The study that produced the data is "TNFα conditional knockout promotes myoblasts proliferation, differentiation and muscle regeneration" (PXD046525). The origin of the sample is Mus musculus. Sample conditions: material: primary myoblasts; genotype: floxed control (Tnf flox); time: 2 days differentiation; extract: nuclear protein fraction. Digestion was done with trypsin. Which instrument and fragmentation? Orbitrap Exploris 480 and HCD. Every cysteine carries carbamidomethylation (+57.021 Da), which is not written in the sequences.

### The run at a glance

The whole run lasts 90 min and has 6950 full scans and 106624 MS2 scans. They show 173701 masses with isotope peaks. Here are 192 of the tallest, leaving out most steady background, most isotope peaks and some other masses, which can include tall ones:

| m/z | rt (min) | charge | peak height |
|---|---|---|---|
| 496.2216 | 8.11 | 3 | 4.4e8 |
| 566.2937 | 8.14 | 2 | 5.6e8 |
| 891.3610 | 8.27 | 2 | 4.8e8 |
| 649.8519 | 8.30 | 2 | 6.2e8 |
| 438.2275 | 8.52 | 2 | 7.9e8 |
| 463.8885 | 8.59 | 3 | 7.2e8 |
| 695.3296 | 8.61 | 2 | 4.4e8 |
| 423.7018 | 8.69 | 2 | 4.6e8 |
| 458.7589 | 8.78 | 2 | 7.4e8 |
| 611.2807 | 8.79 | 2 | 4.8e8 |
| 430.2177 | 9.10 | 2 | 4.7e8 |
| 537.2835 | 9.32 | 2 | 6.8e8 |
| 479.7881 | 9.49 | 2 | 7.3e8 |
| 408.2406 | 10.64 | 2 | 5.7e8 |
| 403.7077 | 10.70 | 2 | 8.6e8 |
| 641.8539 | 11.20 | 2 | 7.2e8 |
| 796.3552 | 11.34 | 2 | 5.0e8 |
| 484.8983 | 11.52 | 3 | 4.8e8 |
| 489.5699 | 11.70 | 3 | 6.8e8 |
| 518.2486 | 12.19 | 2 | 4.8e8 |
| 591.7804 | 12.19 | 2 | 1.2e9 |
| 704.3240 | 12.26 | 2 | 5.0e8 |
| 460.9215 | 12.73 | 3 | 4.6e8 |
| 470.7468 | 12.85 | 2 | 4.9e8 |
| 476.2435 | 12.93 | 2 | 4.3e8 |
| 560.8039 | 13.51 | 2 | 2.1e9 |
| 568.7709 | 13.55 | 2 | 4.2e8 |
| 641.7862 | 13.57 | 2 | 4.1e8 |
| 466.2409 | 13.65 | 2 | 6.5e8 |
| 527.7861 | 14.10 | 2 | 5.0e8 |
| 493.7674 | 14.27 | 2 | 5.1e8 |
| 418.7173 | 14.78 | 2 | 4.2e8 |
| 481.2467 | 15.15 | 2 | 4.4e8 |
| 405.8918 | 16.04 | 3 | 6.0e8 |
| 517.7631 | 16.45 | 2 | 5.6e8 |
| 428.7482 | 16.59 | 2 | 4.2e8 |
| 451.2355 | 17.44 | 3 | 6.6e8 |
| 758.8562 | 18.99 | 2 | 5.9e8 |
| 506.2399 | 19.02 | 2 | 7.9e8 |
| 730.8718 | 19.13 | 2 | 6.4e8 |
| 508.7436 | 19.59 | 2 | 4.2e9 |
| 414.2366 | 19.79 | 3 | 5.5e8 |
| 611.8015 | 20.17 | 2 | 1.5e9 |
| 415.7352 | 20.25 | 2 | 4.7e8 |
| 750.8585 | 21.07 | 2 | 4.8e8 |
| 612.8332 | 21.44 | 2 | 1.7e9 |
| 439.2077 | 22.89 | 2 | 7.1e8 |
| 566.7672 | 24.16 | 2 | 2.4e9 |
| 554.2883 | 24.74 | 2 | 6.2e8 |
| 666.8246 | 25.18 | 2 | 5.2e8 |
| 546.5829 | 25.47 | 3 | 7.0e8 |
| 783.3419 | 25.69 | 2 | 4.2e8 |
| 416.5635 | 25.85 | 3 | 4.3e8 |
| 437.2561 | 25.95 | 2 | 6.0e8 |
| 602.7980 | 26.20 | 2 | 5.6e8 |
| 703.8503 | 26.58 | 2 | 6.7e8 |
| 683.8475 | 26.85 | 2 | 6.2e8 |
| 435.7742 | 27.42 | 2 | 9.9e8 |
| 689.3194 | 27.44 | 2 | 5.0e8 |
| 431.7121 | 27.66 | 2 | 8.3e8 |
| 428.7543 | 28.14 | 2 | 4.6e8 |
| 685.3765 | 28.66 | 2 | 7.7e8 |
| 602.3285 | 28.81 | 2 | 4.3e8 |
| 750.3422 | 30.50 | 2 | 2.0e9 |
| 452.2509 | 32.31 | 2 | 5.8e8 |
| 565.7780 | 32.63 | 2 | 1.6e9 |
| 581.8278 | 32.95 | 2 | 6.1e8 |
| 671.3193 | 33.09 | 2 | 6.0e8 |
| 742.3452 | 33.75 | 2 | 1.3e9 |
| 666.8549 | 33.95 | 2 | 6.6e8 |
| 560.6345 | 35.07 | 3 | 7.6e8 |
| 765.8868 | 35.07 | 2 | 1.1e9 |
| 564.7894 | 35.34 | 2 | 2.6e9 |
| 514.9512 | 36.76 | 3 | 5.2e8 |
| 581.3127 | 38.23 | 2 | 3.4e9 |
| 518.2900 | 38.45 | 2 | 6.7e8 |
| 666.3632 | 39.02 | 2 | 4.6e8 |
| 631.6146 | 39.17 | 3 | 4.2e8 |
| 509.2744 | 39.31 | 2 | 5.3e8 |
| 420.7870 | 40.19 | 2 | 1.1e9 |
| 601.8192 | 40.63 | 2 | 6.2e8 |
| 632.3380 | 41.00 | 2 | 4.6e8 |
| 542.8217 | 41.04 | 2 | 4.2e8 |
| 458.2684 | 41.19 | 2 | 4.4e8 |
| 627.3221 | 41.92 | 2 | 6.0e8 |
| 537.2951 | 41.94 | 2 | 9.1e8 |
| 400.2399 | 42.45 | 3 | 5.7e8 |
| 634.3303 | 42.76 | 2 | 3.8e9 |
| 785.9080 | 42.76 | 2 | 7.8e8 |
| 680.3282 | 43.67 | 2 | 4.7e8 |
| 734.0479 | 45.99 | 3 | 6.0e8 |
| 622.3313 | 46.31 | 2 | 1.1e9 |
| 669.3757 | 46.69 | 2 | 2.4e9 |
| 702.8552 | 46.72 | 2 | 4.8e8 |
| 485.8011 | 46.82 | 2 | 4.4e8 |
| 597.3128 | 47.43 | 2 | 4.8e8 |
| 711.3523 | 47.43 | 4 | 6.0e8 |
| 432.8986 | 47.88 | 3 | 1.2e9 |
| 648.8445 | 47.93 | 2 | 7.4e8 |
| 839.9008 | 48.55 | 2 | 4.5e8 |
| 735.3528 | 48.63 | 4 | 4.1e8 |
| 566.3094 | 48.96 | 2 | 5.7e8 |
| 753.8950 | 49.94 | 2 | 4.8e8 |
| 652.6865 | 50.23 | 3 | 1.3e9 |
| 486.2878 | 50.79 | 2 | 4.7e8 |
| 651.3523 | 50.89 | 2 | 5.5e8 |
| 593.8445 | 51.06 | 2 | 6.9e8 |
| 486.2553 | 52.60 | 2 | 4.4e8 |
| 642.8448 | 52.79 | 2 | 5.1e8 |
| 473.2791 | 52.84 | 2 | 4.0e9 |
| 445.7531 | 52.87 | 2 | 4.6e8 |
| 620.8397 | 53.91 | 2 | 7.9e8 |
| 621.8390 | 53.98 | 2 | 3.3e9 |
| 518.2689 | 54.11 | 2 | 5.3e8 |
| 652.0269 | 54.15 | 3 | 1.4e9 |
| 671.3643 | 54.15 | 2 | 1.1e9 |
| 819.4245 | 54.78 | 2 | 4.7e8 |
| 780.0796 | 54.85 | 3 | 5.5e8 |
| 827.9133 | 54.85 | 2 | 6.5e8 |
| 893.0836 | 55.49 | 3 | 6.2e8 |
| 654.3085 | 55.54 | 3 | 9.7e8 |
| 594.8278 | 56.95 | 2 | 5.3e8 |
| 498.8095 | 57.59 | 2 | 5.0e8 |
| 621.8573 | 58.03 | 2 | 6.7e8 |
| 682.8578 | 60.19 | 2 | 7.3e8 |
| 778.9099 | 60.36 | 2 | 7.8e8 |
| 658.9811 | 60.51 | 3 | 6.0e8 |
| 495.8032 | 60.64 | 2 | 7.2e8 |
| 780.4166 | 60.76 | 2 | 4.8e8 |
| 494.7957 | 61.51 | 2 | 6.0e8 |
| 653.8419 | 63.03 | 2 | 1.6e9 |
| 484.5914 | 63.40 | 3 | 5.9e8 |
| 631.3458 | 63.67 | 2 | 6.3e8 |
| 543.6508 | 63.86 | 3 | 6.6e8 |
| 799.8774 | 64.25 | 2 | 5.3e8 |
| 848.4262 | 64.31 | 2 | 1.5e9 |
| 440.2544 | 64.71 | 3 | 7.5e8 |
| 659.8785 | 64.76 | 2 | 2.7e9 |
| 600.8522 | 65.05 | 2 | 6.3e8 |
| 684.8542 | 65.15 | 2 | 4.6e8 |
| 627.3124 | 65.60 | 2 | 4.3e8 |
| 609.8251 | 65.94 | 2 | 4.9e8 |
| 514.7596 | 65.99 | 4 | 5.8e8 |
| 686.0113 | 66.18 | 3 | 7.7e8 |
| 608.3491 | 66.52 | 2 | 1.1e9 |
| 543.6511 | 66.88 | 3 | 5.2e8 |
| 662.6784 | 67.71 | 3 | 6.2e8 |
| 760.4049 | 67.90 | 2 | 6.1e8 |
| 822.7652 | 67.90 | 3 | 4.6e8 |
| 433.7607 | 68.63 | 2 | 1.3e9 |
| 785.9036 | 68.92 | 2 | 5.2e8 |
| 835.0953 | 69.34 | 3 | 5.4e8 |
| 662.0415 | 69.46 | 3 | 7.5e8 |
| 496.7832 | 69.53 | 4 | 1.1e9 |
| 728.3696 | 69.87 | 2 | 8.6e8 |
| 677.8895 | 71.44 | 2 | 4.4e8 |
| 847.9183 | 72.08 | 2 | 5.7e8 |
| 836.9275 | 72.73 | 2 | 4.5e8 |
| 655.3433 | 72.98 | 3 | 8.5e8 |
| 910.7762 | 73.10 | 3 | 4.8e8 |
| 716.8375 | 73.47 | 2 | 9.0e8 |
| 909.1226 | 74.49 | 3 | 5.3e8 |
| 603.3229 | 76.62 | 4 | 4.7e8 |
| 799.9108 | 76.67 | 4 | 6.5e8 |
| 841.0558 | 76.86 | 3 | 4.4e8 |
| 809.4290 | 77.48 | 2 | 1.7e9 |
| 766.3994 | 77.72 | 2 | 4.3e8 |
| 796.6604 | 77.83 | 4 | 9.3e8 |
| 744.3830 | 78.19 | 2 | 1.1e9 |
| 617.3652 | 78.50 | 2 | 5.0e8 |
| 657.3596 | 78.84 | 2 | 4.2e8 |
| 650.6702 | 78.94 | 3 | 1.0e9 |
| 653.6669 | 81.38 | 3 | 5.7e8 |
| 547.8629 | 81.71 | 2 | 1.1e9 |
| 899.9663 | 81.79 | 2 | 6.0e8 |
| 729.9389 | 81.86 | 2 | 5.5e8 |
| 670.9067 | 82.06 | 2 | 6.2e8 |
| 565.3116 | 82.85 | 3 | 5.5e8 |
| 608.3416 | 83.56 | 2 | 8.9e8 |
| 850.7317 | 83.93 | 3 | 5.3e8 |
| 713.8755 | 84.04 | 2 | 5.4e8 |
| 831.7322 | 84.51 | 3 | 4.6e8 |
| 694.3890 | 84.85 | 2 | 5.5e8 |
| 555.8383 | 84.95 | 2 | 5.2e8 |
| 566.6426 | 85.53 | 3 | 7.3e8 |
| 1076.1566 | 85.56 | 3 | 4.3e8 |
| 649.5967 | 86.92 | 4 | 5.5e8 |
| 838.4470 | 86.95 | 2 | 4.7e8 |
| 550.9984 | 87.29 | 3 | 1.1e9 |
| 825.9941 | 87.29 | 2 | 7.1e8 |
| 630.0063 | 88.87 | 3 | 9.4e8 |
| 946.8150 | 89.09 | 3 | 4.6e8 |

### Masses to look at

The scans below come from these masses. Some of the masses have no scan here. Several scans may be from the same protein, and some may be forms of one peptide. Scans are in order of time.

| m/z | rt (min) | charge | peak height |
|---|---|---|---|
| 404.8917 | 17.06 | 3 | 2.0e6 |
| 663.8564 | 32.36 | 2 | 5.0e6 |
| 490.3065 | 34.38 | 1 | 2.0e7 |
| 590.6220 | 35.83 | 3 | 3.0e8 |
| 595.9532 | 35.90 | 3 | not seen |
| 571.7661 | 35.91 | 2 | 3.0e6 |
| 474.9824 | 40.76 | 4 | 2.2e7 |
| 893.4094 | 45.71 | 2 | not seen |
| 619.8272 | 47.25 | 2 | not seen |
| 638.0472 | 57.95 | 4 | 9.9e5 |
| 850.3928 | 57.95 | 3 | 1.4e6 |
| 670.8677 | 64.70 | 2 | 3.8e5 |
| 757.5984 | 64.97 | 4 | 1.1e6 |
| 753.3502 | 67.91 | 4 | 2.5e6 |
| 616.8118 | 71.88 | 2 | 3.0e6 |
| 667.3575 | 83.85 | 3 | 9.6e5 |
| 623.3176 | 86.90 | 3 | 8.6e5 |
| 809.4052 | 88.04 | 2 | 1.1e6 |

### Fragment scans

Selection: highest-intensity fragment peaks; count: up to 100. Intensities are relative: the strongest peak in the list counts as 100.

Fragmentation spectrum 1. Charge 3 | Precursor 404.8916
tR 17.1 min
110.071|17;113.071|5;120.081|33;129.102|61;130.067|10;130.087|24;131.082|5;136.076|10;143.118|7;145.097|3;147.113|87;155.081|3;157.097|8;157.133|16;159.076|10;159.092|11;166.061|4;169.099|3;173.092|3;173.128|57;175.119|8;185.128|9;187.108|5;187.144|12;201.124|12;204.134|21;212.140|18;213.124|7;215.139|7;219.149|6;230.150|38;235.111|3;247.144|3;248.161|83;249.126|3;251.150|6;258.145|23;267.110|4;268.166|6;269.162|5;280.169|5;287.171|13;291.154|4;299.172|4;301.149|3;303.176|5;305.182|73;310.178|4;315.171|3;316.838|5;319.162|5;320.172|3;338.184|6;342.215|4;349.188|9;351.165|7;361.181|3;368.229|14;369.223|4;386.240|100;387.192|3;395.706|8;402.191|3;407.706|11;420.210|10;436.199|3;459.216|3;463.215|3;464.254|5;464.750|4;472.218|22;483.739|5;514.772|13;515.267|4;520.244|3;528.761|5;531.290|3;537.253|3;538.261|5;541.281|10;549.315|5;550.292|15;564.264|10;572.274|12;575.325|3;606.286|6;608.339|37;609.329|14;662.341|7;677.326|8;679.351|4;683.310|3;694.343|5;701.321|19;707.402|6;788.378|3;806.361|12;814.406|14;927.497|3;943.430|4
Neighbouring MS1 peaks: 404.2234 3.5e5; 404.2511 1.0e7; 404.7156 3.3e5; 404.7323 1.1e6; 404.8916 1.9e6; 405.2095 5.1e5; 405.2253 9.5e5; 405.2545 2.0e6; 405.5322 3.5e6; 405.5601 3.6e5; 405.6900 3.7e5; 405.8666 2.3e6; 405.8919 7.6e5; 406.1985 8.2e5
Matches: {"IATLLHQSSDK": "99%"}
Fragment matches: 147.113 -> y1, 564.264 -> y5, 701.321 -> y6, 351.165 -> y6++, 814.406 -> y7, 407.706 -> y7++, 927.497 -> y8, 514.772 -> y9++, 550.292 -> y10++, 185.128 -> b2, 129.102 -> y1-H2O, 130.087 -> y1-NH3, 683.310 -> y6-H2O, 541.281 -> y10-H2O++, 268.166 -> b3-H2O, 157.133 -> a2, 110.071 -> imm. H

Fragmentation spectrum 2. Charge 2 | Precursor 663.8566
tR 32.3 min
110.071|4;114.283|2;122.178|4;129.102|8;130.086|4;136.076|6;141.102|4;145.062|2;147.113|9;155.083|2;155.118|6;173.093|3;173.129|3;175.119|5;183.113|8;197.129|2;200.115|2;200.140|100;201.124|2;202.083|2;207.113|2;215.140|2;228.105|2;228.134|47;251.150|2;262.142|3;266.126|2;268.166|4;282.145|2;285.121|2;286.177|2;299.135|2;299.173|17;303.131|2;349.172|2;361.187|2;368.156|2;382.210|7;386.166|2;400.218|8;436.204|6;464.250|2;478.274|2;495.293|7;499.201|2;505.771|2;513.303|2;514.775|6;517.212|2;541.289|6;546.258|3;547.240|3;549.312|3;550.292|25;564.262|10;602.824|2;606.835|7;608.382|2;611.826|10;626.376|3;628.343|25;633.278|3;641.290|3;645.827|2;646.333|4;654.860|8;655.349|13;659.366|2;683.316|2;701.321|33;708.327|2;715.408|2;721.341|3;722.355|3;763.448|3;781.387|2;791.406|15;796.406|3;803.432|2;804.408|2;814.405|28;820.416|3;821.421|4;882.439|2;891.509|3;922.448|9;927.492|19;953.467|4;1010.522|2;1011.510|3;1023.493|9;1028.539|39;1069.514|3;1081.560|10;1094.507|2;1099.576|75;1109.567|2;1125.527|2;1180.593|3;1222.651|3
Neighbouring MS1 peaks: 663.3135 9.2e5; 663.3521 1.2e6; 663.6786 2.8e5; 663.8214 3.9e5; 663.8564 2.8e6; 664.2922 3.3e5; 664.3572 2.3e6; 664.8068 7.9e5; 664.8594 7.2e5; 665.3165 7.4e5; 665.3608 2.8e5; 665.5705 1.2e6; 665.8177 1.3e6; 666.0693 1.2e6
Relative to scan 1, this peptide measures about 114.05 Da heavier. The peaks in common include scan 1's y1, y5, y6, y7, y8, y9++ and y10++. Moved by the same mass: scan 1's b2 to 299.173 (b3 here).
Matches: {"NIATLLHQSSDK": "99%"}
Fragment matches: 147.113 -> y1, 262.142 -> y2, 349.172 -> y3, 436.204 -> y4, 564.262 -> y5, 701.321 -> y6, 814.405 -> y7, 927.492 -> y8, 464.250 -> y8++, 1028.539 -> y9, 514.775 -> y9++, 1099.576 -> y10, 550.292 -> y10++, 606.835 -> y11++, 228.134 -> b2, 299.173 -> b3, 400.218 -> b4, 513.303 -> b5, 763.448 -> b7, 891.509 -> b8, 1180.593 -> b11, 129.102 -> y1-H2O, 130.086 -> y1-NH3, 546.258 -> y5-H2O, 547.240 -> y5-NH3, 683.316 -> y6-H2O, 796.406 -> y7-H2O, 1010.522 -> y9-H2O, 1011.510 -> y9-NH3, 505.771 -> y9-H2O++, 1081.560 -> y10-H2O, 541.289 -> y10-H2O++, 282.145 -> b3-NH3, 382.210 -> b4-H2O, 495.293 -> b5-H2O, 608.382 -> b6-H2O, 200.140 -> a2, 655.349 -> prec-NH3++, 155.083 -> internal AT-H2O, 173.093 -> internal AT, 197.129 -> internal TL-H2O, 215.140 -> internal TL, 251.150 -> internal LH, 266.126 -> internal HQ, 268.166 -> internal IAT-H2O, 285.121 -> internal QSS-H2O, 286.177 -> internal IAT, 303.131 -> internal QSS, 110.071 -> imm. H

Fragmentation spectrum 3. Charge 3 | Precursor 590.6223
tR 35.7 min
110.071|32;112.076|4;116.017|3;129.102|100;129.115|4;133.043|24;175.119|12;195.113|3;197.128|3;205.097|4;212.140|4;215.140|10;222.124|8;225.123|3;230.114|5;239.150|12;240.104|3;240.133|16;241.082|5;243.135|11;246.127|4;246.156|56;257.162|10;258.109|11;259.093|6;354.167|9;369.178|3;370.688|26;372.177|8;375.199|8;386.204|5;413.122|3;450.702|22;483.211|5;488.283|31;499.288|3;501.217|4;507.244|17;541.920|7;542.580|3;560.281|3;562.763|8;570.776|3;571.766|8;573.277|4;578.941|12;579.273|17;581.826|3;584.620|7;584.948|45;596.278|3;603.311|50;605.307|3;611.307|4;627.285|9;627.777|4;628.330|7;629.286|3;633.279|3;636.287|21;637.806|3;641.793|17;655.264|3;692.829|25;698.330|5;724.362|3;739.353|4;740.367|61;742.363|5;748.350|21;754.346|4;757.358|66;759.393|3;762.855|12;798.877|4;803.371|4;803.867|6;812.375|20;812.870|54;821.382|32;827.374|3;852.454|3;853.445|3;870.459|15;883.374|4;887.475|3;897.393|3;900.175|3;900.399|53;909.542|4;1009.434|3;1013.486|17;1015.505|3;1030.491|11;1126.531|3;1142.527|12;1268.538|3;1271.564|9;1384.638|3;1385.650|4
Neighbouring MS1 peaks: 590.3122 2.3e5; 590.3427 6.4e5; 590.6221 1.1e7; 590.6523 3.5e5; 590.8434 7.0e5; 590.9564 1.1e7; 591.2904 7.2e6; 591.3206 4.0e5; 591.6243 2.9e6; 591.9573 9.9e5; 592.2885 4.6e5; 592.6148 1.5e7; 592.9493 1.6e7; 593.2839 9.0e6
Matches: {"KQELEEICHDLEAR": "99%"}
Fragment matches: 175.119 -> y1, 246.156 -> y2, 375.199 -> y3, 488.283 -> y4, 603.311 -> y5, 740.367 -> y6, 370.688 -> y6++, 900.399 -> y7, 450.702 -> y7++, 1013.486 -> y8, 507.244 -> y8++, 1142.527 -> y9, 571.766 -> y9++, 1271.564 -> y10, 636.287 -> y10++, 1384.638 -> y11, 692.829 -> y11++, 821.382 -> y13++, 257.162 -> b2, 386.204 -> b3, 499.288 -> b4, 628.330 -> b5, 870.459 -> b7, 1030.491 -> b8, 641.793 -> b10++, 698.330 -> b11++, 762.855 -> b12++, 883.374 -> y7-NH3, 562.763 -> y9-H2O++, 627.285 -> y10-H2O++, 627.777 -> y10-NH3++, 748.350 -> y12-H2O++, 812.375 -> y13-H2O++, 812.870 -> y13-NH3++, 239.150 -> b2-H2O, 240.133 -> b2-NH3, 369.178 -> b3-NH3, 611.307 -> b5-NH3, 739.353 -> b6-H2O, 852.454 -> b7-H2O, 633.279 -> b10-NH3++, 754.346 -> b12-NH3++, 584.620 -> prec-H2O+++, 584.948 -> prec-NH3+++, 215.140 -> internal EL-CO, 225.123 -> internal EL-H2O, 230.114 -> internal QE-CO, 241.082 -> internal EE-H2O, 243.135 -> internal EL, 258.109 -> internal QE, 259.093 -> internal EE, 354.167 -> internal ELE-H2O, 372.177 -> internal ELE, 413.122 -> internal CHD, 501.217 -> internal ELEE, 110.071 -> imm. H, 129.115 -> imm. R, 133.043 -> imm. C(cam), 1385.650 -> y11 iso1

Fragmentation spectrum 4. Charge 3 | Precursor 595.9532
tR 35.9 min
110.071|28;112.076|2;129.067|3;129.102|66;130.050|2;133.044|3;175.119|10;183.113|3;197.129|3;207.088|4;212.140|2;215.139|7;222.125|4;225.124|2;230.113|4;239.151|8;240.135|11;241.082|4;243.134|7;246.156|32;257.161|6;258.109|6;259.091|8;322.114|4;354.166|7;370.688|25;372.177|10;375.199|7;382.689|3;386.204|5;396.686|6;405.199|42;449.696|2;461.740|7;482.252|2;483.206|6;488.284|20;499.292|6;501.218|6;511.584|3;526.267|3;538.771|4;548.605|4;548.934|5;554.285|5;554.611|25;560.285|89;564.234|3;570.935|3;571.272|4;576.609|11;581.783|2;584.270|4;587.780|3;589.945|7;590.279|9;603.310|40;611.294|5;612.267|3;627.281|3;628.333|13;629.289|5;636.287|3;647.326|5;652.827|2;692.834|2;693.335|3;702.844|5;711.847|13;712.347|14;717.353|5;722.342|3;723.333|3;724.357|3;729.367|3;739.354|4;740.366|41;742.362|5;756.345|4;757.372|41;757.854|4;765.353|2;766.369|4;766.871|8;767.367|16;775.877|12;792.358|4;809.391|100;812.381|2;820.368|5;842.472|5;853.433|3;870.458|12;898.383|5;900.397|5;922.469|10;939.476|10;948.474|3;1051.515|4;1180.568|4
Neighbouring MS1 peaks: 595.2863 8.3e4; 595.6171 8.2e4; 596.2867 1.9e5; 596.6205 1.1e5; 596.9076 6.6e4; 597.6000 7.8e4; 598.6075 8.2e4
Matches: unassigned

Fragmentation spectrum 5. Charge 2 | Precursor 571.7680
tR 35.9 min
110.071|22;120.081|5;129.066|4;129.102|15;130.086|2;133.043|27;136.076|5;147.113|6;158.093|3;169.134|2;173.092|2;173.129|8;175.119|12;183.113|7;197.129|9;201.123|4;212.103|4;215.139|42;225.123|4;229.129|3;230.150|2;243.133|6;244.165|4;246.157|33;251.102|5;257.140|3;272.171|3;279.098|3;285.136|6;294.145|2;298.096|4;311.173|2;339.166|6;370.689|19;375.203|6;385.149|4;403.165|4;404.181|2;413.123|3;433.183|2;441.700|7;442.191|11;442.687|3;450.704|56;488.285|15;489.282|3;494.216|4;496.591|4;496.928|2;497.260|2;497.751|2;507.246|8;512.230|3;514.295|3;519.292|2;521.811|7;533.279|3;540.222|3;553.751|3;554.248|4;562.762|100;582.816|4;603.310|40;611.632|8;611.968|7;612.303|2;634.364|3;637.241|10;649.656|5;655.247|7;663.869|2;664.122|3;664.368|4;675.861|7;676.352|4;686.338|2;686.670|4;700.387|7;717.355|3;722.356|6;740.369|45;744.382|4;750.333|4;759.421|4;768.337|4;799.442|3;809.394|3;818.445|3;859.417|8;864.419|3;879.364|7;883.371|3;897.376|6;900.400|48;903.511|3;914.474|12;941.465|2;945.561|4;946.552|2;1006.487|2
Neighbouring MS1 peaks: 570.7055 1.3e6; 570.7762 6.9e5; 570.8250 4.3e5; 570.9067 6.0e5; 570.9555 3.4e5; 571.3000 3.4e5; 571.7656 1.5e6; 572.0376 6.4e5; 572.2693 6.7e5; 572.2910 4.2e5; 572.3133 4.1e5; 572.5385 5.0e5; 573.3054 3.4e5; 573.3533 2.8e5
Against scan 3, this peptide measures about 627.32 Da lighter. Shared peaks include scan 3's y3, y4, y5, y6, y6++, y7, y7++ and y8++. Moved by the same mass: scan 3's b7 to 243.133 (b2 here), b8 to 403.165 (b3 here).
Matches: {"EICHDLEAR": "99%"}
Fragment matches: 175.119 -> y1, 246.157 -> y2, 375.203 -> y3, 488.285 -> y4, 603.310 -> y5, 740.369 -> y6, 370.689 -> y6++, 900.400 -> y7, 450.704 -> y7++, 507.246 -> y8++, 243.133 -> b2, 403.165 -> b3, 540.222 -> b4, 655.247 -> b5, 768.337 -> b6, 897.376 -> b7, 158.093 -> y1-NH3, 229.129 -> y2-NH3, 722.356 -> y6-H2O, 883.371 -> y7-NH3, 441.700 -> y7-H2O++, 442.191 -> y7-NH3++, 225.123 -> b2-H2O, 637.241 -> b5-H2O, 879.364 -> b7-H2O, 215.139 -> a2, 512.230 -> a4, 562.762 -> prec-H2O++, 298.096 -> internal CH, 413.123 -> internal CHD, 110.071 -> imm. H, 133.043 -> imm. C(cam)

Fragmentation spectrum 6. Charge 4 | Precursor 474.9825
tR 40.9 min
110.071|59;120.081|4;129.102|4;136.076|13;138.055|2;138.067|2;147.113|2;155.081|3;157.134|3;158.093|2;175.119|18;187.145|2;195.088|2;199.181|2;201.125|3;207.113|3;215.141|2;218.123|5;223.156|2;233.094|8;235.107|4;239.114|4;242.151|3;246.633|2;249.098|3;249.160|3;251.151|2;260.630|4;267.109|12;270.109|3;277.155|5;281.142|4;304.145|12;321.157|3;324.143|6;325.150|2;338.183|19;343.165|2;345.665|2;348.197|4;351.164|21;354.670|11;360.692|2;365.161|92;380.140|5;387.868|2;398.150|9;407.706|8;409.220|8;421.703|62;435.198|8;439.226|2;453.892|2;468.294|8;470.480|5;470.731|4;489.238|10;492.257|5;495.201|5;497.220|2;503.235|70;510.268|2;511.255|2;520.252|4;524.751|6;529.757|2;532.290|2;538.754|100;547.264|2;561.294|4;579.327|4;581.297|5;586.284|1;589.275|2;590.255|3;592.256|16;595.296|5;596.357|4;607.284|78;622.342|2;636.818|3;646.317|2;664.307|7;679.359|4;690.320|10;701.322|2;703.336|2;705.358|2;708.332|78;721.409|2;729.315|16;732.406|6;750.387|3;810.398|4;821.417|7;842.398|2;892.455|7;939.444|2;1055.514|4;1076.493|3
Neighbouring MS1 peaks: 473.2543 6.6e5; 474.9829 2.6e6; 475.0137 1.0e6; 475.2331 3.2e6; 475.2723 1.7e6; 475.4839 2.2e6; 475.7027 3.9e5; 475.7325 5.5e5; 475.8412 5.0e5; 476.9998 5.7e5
Matches: {"HEMPPHIYAITDT(-18.01)AYR": "80%", "HEMPPHIYAITD(-18.01)TAYR": "10%"}
Fragment matches, taking the likeliest candidate: 175.119 -> y1, 338.183 -> y2, 409.220 -> y3, 492.257 -> y4, 246.633 -> y4++, 607.284 -> y5, 304.145 -> y5++, 708.332 -> y6, 354.670 -> y6++, 821.417 -> y7, 892.455 -> y8, 1055.514 -> y9, 750.387 -> y13++, 267.109 -> b2, 398.150 -> b3, 495.201 -> b4, 592.256 -> b5, 729.315 -> b6, 365.161 -> b6++, 842.398 -> b7, 421.703 -> b7++, 503.235 -> b8++, 1076.493 -> b9, 538.754 -> b9++, 595.296 -> b10++, 703.336 -> b12++, 158.093 -> y1-NH3, 321.157 -> y2-NH3, 589.275 -> y5-H2O, 590.255 -> y5-NH3, 690.320 -> y6-H2O, 345.665 -> y6-H2O++, 249.098 -> b2-H2O, 380.140 -> b3-H2O, 636.818 -> b11-H2O++, 239.114 -> a2, 701.322 -> a6, 470.480 -> prec-H2O++++, 470.731 -> prec-NH3++++, 155.081 -> internal T(-18.01)A, 187.145 -> internal IT-CO, 207.113 -> internal YA-CO, 215.141 -> internal IT, 223.156 -> internal HI-CO, 235.107 -> internal YA, 249.160 -> internal IY-CO, 251.151 -> internal HI, 270.109 -> internal DT(-18.01)A, 277.155 -> internal IY, 679.359 -> internal PPHIYA, 110.071 -> imm. H, 136.076 -> imm. Y

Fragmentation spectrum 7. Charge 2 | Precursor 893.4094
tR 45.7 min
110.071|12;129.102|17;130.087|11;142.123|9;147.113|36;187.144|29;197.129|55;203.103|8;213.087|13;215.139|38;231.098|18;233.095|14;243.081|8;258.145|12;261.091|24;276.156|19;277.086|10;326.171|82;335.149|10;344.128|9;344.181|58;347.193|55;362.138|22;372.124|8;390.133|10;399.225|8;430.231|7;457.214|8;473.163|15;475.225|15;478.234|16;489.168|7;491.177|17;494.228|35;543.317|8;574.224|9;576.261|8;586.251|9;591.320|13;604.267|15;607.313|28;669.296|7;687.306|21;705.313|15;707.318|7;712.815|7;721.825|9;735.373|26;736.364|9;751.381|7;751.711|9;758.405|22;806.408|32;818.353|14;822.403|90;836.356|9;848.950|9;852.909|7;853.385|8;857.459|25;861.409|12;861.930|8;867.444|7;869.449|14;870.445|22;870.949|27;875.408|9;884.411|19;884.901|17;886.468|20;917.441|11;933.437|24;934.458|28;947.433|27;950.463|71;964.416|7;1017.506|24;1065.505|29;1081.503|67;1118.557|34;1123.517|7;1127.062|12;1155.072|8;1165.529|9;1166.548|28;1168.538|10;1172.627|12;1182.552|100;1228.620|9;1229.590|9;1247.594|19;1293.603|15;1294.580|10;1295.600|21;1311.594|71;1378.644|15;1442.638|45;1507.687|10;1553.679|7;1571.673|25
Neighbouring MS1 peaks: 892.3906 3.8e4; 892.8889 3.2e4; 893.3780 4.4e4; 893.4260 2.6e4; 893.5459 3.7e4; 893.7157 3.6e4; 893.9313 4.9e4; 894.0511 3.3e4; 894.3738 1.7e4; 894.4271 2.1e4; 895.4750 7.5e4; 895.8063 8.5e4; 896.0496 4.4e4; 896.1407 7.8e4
Matches: {"LTEMETMQSQLM(+15.99)AEK": "99%"}
Fragment matches: 147.113 -> y1, 276.156 -> y2, 347.193 -> y3, 494.228 -> y4, 607.313 -> y5, 735.373 -> y6, 822.403 -> y7, 950.463 -> y8, 1081.503 -> y9, 1182.552 -> y10, 1311.594 -> y11, 1442.638 -> y12, 721.825 -> y12++, 1571.673 -> y13, 215.139 -> b2, 344.181 -> b3, 475.225 -> b4, 604.267 -> b5, 705.313 -> b6, 836.356 -> b7, 964.416 -> b8, 129.102 -> y1-H2O, 130.087 -> y1-NH3, 258.145 -> y2-H2O, 430.231 -> y4-CH4SO, 543.317 -> y5-CH4SO, 758.405 -> y7-CH4SO, 886.468 -> y8-CH4SO, 933.437 -> y8-NH3, 1017.506 -> y9-CH4SO, 1118.557 -> y10-CH4SO, 1165.529 -> y10-NH3, 1247.594 -> y11-CH4SO, 1378.644 -> y12-CH4SO, 712.815 -> y12-H2O++, 1507.687 -> y13-CH4SO, 1553.679 -> y13-H2O, 197.129 -> b2-H2O, 326.171 -> b3-H2O, 457.214 -> b4-H2O, 586.251 -> b5-H2O, 687.306 -> b6-H2O, 187.144 -> a2, 861.409 -> prec-CH4SO++, 884.411 -> prec-H2O++, 884.901 -> prec-NH3++, 203.103 -> internal TE-CO, 213.087 -> internal TE-H2O, 231.098 -> internal TE, 233.095 -> internal TM, 243.081 -> internal EM-H2O, 261.091 -> internal EM, 344.128 -> internal TEM-H2O, 362.138 -> internal TEM, 372.124 -> internal EME-H2O, 390.133 -> internal EME

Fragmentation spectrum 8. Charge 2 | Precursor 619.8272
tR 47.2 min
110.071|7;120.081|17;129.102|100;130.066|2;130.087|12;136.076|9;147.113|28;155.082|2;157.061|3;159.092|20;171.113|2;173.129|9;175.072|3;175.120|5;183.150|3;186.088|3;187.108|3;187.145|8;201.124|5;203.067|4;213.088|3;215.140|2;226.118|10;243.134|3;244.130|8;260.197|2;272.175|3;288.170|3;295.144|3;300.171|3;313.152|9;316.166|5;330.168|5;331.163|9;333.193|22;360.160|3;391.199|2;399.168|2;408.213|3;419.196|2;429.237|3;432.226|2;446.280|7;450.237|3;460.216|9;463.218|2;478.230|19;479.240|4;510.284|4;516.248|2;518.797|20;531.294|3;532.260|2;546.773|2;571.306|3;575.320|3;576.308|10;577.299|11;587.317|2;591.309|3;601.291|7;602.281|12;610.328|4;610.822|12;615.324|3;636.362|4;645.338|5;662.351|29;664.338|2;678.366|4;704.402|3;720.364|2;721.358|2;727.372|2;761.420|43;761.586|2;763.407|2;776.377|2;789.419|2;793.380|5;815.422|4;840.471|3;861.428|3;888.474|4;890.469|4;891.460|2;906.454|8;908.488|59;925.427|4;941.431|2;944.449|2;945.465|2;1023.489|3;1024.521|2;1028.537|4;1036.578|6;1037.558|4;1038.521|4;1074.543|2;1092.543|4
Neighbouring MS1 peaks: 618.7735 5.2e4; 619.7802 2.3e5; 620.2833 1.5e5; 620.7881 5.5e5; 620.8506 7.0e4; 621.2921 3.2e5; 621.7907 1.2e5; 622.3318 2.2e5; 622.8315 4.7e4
Matches: {"SDKFVSELWK": "99%"}
Fragment matches: 147.113 -> y1, 333.193 -> y2, 446.280 -> y3, 575.320 -> y4, 662.351 -> y5, 761.420 -> y6, 908.488 -> y7, 1036.578 -> y8, 518.797 -> y8++, 576.308 -> y9++, 203.067 -> b2, 331.163 -> b3, 478.230 -> b4, 577.299 -> b5, 664.338 -> b6, 793.380 -> b7, 906.454 -> b8, 1092.543 -> b9, 546.773 -> b9++, 129.102 -> y1-H2O, 130.087 -> y1-NH3, 316.166 -> y2-NH3, 890.469 -> y7-H2O, 891.460 -> y7-NH3, 510.284 -> y8-NH3++, 313.152 -> b3-H2O, 460.216 -> b4-H2O, 175.072 -> a2, 450.237 -> a4, 610.822 -> prec-H2O++, 187.108 -> internal VS, 215.140 -> internal EL-CO, 243.134 -> internal EL, 244.130 -> internal DK, 272.175 -> internal LW-CO, 300.171 -> internal LW, 330.168 -> internal SEL, 391.199 -> internal DKF, 429.237 -> internal VSEL, 463.218 -> internal FVSE, 516.248 -> internal SELW, 120.081 -> imm. F, 159.092 -> imm. W

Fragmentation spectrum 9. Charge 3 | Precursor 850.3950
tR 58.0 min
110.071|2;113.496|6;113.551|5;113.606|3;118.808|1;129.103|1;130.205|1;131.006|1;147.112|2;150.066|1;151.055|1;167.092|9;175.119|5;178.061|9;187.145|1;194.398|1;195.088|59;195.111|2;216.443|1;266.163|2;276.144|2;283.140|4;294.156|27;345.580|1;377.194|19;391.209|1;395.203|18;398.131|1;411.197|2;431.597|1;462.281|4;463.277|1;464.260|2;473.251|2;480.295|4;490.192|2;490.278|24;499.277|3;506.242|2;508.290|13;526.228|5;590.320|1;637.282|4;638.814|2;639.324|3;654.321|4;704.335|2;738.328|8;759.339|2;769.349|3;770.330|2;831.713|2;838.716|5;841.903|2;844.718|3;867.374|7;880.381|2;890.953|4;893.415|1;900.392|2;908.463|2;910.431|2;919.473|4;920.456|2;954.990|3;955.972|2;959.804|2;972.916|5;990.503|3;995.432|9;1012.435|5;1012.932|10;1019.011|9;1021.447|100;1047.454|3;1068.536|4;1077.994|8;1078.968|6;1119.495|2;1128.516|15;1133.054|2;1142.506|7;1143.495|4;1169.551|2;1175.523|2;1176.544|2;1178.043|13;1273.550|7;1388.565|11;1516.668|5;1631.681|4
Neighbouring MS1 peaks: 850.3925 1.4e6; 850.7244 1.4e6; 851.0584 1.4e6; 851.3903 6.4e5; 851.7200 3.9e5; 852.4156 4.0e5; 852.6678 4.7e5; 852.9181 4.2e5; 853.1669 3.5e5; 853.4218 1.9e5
Matches: {"GHVTIPGQQDKDMFQETMEAMR": "99%"}
Fragment matches: 175.119 -> y1, 377.194 -> y3, 506.242 -> y4, 637.282 -> y5, 738.328 -> y6, 867.374 -> y7, 995.432 -> y8, 1142.506 -> y9, 1273.550 -> y10, 1388.565 -> y11, 1516.668 -> y12, 1631.681 -> y13, 880.381 -> y14++, 972.916 -> y16++, 1021.447 -> y17++, 1077.994 -> y18++, 1128.516 -> y19++, 1178.043 -> y20++, 195.088 -> b2, 294.156 -> b3, 395.203 -> b4, 508.290 -> b5, 638.814 -> b12++, 704.335 -> b13++, 841.903 -> b15++, 1012.435 -> y17-H2O++, 1012.932 -> y17-NH3++, 1119.495 -> y19-H2O++, 1169.551 -> y20-NH3++, 276.144 -> b3-H2O, 490.278 -> b5-H2O, 769.349 -> b14-NH3++, 167.092 -> a2, 266.163 -> a3, 480.295 -> a5, 844.718 -> prec-NH3+++, 283.140 -> internal PGQ, 411.197 -> internal PGQQ, 526.228 -> internal PGQQD, 654.321 -> internal PGQQDK, 110.071 -> imm. H

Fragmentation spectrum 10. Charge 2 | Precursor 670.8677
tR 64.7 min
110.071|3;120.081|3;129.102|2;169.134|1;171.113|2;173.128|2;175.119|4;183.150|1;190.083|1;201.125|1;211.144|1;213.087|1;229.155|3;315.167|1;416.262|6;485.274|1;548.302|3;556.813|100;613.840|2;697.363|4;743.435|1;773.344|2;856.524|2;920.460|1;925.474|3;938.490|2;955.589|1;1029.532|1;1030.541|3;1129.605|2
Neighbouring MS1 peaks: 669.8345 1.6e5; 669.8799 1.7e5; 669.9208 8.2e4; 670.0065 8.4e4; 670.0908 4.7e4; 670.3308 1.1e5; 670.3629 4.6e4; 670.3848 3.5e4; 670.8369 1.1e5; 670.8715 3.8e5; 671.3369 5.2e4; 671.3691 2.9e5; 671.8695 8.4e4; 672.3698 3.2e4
Matches: {"LDPHLVLDQLR + a sodium ion in place of a proton (+21.982 Da) (site open)": "40%", "another sequence or form": "60%"}
Fragment matches: 175.119 -> y1, 416.262 -> y3, 743.435 -> y6, 856.524 -> y7, 697.363 -> b6, 925.474 -> b8, 110.071 -> imm. H

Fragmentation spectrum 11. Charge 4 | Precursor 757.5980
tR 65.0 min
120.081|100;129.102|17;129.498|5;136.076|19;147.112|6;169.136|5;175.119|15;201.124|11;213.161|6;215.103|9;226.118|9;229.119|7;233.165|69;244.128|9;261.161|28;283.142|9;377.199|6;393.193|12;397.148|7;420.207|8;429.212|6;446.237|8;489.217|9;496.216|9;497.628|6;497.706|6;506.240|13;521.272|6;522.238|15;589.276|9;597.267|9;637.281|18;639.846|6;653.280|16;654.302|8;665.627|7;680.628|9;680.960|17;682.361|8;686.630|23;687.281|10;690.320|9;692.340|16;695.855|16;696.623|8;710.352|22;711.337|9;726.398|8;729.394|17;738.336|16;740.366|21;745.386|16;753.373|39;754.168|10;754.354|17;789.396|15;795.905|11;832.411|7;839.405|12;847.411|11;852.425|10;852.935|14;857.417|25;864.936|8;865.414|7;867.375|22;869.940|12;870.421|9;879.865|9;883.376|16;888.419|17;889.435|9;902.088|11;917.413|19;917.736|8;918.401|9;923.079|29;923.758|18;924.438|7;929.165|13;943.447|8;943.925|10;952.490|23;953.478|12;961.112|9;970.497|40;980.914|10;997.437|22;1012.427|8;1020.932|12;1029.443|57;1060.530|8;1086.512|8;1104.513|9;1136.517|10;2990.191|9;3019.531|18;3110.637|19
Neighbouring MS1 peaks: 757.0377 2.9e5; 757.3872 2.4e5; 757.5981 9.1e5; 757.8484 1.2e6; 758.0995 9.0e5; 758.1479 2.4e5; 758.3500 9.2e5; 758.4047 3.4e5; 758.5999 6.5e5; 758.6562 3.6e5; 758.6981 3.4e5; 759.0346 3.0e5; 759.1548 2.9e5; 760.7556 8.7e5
Compared with scan 9, this peptide measures about 478.20 Da heavier. Recurring here: that scan's y1, y3, y4, y5, y6 and y7. Moved by the same mass, divided by the ion's charge: that scan's b13++ to 943.447 (b17++ here).
Matches: {"FLSN(+0.98)GHVTIPGQQDKDM(+15.99)FQETMEAMR": "85%", "FLSN(+0.98)GHVTIP(+15.99)GQQDKDMFQETMEAMR": "10%"}
Fragment matches, taking the likeliest candidate: 175.119 -> y1, 377.199 -> y3, 506.240 -> y4, 637.281 -> y5, 738.336 -> y6, 867.375 -> y7, 980.914 -> y16++, 1029.443 -> y17++, 686.630 -> y17+++, 1136.517 -> y19++, 923.079 -> y24+++, 261.161 -> b2, 857.417 -> b8, 429.212 -> b8++, 970.497 -> b9, 943.447 -> b17++, 489.217 -> y4-NH3, 879.865 -> y14-NH3++, 997.437 -> y17-CH4SO++, 1020.932 -> y17-NH3++, 1104.513 -> y19-CH4SO++, 839.405 -> b8-H2O, 420.207 -> b8-H2O++, 952.490 -> b9-H2O, 953.478 -> b9-NH3, 233.165 -> a2, 201.124 -> internal LS, 244.128 -> internal DK, 283.142 -> internal PGQ, 397.148 -> internal SN(+0.98)GH, 120.081 -> imm. F

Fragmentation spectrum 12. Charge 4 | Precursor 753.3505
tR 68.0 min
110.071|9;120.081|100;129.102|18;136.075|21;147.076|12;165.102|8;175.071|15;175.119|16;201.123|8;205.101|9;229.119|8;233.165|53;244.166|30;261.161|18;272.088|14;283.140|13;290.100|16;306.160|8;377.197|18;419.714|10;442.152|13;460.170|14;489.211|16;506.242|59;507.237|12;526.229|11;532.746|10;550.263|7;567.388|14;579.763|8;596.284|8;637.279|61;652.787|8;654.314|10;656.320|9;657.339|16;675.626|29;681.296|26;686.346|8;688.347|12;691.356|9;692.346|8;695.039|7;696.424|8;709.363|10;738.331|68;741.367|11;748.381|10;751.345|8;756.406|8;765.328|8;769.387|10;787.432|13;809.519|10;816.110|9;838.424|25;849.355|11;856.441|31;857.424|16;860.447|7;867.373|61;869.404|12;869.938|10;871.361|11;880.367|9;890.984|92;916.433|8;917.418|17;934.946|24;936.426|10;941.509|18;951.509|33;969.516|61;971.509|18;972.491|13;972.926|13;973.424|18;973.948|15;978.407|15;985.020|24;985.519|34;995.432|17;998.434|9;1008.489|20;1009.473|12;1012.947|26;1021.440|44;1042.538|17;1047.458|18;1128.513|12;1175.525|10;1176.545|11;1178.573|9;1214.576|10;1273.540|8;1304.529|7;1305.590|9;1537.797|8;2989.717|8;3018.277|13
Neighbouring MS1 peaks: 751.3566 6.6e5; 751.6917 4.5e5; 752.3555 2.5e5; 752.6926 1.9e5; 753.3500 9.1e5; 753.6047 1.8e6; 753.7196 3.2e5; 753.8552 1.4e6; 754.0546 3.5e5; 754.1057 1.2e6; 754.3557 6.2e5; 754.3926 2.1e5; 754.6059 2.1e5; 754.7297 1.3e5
Against scan 9, the neutral mass is about 461.21 Da heavier. Recurring here: that scan's y6, y7, y8, y10, y14++, y16++, y17++ and y19++. Moved by the same mass, divided by the ion's charge: scan 9's b5 to 969.516 (b9 here), b13++ to 934.946 (b17++ here).
Matches: {"FLSNGHVTIPGQQDKDMFQETMEAMR": "99%"}
Fragment matches: 175.119 -> y1, 306.160 -> y2, 377.197 -> y3, 506.242 -> y4, 637.279 -> y5, 738.331 -> y6, 867.373 -> y7, 995.432 -> y8, 1273.540 -> y10, 880.367 -> y14++, 972.926 -> y16++, 1021.440 -> y17++, 681.296 -> y17+++, 1128.513 -> y19++, 917.418 -> y24+++, 261.161 -> b2, 656.320 -> b6, 856.441 -> b8, 969.516 -> b9, 934.946 -> b17++, 1008.489 -> b18++, 489.211 -> y4-NH3, 849.355 -> y7-H2O, 978.407 -> y8-NH3, 871.361 -> y14-H2O++, 1012.947 -> y17-NH3++, 838.424 -> b8-H2O, 419.714 -> b8-H2O++, 951.509 -> b9-H2O, 1178.573 -> b21-H2O++, 233.165 -> a2, 201.123 -> internal LS, 283.140 -> internal PGQ, 526.229 -> internal PGQQD, 110.071 -> imm. H, 120.081 -> imm. F, 973.424 -> y16++ iso1

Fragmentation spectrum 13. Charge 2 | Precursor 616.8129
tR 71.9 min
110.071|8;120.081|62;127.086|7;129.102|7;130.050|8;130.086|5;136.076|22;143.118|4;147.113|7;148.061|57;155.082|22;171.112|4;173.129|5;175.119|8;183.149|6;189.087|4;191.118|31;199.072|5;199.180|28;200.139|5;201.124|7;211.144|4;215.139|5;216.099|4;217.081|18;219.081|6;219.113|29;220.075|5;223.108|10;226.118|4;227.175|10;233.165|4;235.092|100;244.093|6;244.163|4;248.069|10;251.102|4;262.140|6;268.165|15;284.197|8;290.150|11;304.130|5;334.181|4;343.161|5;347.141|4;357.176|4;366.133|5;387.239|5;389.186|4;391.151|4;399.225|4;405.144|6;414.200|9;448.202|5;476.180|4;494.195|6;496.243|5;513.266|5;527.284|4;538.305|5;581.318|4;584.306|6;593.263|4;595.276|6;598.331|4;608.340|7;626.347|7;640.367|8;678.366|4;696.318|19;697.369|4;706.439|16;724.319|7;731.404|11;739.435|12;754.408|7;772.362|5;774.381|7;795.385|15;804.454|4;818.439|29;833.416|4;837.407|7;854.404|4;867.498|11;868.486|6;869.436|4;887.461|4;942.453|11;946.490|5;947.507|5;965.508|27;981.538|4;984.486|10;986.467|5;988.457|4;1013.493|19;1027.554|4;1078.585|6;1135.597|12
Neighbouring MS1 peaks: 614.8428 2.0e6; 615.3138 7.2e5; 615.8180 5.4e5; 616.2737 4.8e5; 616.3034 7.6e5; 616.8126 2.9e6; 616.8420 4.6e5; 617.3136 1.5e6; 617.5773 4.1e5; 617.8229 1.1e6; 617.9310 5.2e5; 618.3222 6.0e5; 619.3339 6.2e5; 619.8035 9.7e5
Matches: {"IIGLDQVAGMSE": "99%"}
Fragment matches: 148.061 -> y1, 235.092 -> y2, 366.133 -> y3, 494.195 -> y5, 593.263 -> y6, 227.175 -> b2, 284.197 -> b3, 640.367 -> b6, 739.435 -> b7, 867.498 -> b9, 130.050 -> y1-H2O, 217.081 -> y2-H2O, 405.144 -> y4-H2O, 476.180 -> y5-H2O, 199.180 -> a2, 343.161 -> internal DQV, 347.141 -> internal AGMS, 357.176 -> internal LDQ, 399.225 -> internal IGLD, 414.200 -> internal GLDQ

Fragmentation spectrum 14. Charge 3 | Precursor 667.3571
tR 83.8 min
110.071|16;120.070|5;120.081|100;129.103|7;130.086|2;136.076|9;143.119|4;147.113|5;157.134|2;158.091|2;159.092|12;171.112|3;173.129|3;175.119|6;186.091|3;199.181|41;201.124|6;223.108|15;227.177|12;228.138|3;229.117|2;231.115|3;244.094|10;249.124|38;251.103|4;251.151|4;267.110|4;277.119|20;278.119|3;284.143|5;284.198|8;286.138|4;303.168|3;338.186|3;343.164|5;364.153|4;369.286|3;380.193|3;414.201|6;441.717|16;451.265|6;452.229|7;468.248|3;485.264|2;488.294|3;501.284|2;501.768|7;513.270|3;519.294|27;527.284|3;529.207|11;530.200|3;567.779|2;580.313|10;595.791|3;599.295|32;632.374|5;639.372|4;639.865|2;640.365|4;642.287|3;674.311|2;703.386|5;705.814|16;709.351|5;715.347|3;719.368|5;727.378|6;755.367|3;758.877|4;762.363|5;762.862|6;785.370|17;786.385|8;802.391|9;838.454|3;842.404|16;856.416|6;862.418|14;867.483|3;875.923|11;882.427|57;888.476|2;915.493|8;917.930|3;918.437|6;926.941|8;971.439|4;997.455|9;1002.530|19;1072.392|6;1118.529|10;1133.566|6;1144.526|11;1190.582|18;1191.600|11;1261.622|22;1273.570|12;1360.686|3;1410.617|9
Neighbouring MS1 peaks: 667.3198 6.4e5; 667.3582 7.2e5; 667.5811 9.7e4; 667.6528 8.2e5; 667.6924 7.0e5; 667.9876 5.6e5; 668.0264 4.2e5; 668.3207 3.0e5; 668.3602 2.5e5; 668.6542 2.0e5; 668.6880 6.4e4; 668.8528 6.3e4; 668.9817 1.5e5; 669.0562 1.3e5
Matches: {"IIGLDQVAGMSET(-18.01)ALPGAFK": "50%", "IIGLDQVAGMS(-18.01)ETALPGAFK": "20%", "IIGLDQVAGMSE(-18.01)TALPGAFK": "20%"}
Fragment matches, taking the likeliest candidate: 147.113 -> y1, 519.294 -> y5, 632.374 -> y6, 915.493 -> y9, 1002.530 -> y10, 501.768 -> y10++, 1133.566 -> y11, 1190.582 -> y12, 595.791 -> y12++, 1261.622 -> y13, 1360.686 -> y14, 802.391 -> y16++, 227.177 -> b2, 284.198 -> b3, 640.365 -> b6, 867.483 -> b9, 129.103 -> y1-H2O, 130.086 -> y1-NH3, 199.181 -> a2, 286.138 -> internal GLD, 343.164 -> internal DQV, 414.201 -> internal GLDQ, 120.081 -> imm. F

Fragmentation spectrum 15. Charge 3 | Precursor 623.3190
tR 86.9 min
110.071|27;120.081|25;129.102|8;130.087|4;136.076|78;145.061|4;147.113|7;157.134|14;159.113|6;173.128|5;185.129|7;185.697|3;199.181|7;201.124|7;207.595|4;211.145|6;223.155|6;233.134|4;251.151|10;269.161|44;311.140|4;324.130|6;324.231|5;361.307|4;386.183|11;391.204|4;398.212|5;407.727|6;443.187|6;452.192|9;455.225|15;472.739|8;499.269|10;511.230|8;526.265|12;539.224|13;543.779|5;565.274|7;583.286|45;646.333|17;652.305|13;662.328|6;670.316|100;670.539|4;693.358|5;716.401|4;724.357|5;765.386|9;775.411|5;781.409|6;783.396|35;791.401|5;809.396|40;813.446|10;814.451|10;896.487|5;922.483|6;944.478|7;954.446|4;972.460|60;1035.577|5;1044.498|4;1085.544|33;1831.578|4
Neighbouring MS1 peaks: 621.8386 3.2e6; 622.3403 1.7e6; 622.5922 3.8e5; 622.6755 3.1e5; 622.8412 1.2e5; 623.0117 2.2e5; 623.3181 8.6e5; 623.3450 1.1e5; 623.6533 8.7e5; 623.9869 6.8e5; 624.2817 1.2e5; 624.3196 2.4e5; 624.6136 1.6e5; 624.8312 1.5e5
Matches: {"TFHIFYYLLSGAGEHL": "99%"}
Fragment matches: 269.161 -> y2, 455.225 -> y4, 526.265 -> y5, 583.286 -> y6, 670.316 -> y7, 783.396 -> y8, 896.487 -> y9, 386.183 -> b3, 499.269 -> b4, 646.333 -> b5, 809.396 -> b6, 972.460 -> b7, 1085.544 -> b8, 251.151 -> y2-H2O, 565.274 -> y6-H2O, 652.305 -> y7-H2O, 765.386 -> y8-H2O, 791.401 -> b6-H2O, 954.446 -> b7-H2O, 781.409 -> a6, 145.061 -> internal SG, 173.128 -> internal LS-CO, 201.124 -> internal LS, 311.140 -> internal FY, 324.130 -> internal GEH, 110.071 -> imm. H, 120.081 -> imm. F, 136.076 -> imm. Y

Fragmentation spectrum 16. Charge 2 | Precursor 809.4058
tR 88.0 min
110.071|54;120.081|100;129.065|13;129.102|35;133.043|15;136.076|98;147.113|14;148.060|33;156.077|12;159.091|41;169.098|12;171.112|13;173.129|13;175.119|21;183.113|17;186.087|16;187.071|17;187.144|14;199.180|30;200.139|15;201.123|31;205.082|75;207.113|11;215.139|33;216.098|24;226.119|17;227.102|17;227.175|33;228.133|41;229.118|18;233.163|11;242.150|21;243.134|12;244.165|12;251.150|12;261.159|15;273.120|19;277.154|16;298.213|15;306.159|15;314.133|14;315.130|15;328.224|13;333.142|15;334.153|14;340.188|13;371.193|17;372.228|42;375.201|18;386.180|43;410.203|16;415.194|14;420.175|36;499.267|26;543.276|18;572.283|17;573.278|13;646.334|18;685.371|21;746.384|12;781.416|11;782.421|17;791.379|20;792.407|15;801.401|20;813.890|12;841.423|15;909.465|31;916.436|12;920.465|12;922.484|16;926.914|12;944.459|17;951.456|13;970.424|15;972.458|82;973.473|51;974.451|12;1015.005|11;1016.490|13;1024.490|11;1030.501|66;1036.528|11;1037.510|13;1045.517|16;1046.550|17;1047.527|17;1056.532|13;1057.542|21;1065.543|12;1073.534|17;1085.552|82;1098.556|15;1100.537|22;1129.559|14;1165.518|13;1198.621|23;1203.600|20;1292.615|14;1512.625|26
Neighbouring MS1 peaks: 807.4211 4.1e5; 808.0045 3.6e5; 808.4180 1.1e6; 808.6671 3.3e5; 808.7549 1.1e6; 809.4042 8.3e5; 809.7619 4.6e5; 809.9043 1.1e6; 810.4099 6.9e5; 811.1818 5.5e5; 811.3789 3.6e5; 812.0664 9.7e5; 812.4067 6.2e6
Relative to scan 15, this peptide measures about 250.14 Da lighter. Recurring here: that scan's b3, b4, b5, b7 and b8. Moved by the same mass: that scan's y4 to 205.082 (y2 here), y6 to 333.142 (y4 here), y7 to 420.175 (y5 here).
Matches: {"TFHIFYYLLSGAGE": "99%"}
Fragment matches: 148.060 -> y1, 205.082 -> y2, 333.142 -> y4, 420.175 -> y5, 386.180 -> b3, 499.267 -> b4, 646.334 -> b5, 972.458 -> b7, 1085.552 -> b8, 543.276 -> b8++, 1198.621 -> b9, 187.071 -> y2-H2O, 315.130 -> y4-H2O, 791.379 -> b6-H2O, 186.087 -> internal GAG, 216.098 -> internal SGA, 273.120 -> internal SGAG, 110.071 -> imm. H, 120.081 -> imm. F, 136.076 -> imm. Y

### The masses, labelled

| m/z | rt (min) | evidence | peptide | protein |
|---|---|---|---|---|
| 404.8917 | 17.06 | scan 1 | IATLLHQSSDK | Myh9 |
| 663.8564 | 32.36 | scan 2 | NIATLLHQSSDK | Myh9 |
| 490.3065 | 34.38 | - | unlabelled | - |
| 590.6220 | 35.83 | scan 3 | KQELEEICHDLEAR | Myh9 |
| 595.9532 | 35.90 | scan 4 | unlabelled | - |
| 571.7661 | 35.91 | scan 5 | EICHDLEAR | Myh9 |
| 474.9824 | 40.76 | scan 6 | HEMPPHIYAITDT(-18.01)AYR (site uncertain) | Myh9 |
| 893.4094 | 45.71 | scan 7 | LTEMETMQSQLM(+15.99)AEK | Myh9 |
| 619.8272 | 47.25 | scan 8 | SDKFVSELWK | Myh9 |
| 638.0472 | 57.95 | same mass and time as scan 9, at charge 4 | GHVTIPGQQDKDMFQETMEAMR | Myh9 |
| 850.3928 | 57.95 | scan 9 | GHVTIPGQQDKDMFQETMEAMR | Myh9 |
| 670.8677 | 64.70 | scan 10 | LDPHLVLDQLR and a sodium ion in place of a proton (+21.982 Da), position not fixed by the fragments (only a guess) | Myh9 (or a close relative), if the peptide is right |
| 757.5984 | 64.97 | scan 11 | FLSN(+0.98)GHVTIPGQQDKDM(+15.99)FQETMEAMR (site uncertain) | Myh9 |
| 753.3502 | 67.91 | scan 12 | FLSNGHVTIPGQQDKDMFQETMEAMR | Myh9 |
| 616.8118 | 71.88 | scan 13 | IIGLDQVAGMSE | Myh9 |
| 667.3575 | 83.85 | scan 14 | IIGLDQVAGMSET(-18.01)ALPGAFK (site uncertain) | Myh9 |
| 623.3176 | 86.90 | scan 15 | TFHIFYYLLSGAGEHL | Myh9 |
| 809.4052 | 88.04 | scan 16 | TFHIFYYLLSGAGE | Myh9 |

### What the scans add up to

- Scans 1, 2, 3, 5, 6, 7, 8, 9, 11, 12, 13, 14, 15 and 16: 13 peptides of Myosin-9 (Myh9, Q8VDD5). These scans cover residues 144-159, 273-288, 302-327, 595-613, 618-637, 868-882 and 910-923 of its 1960 residues. Scan 10 may belong here too.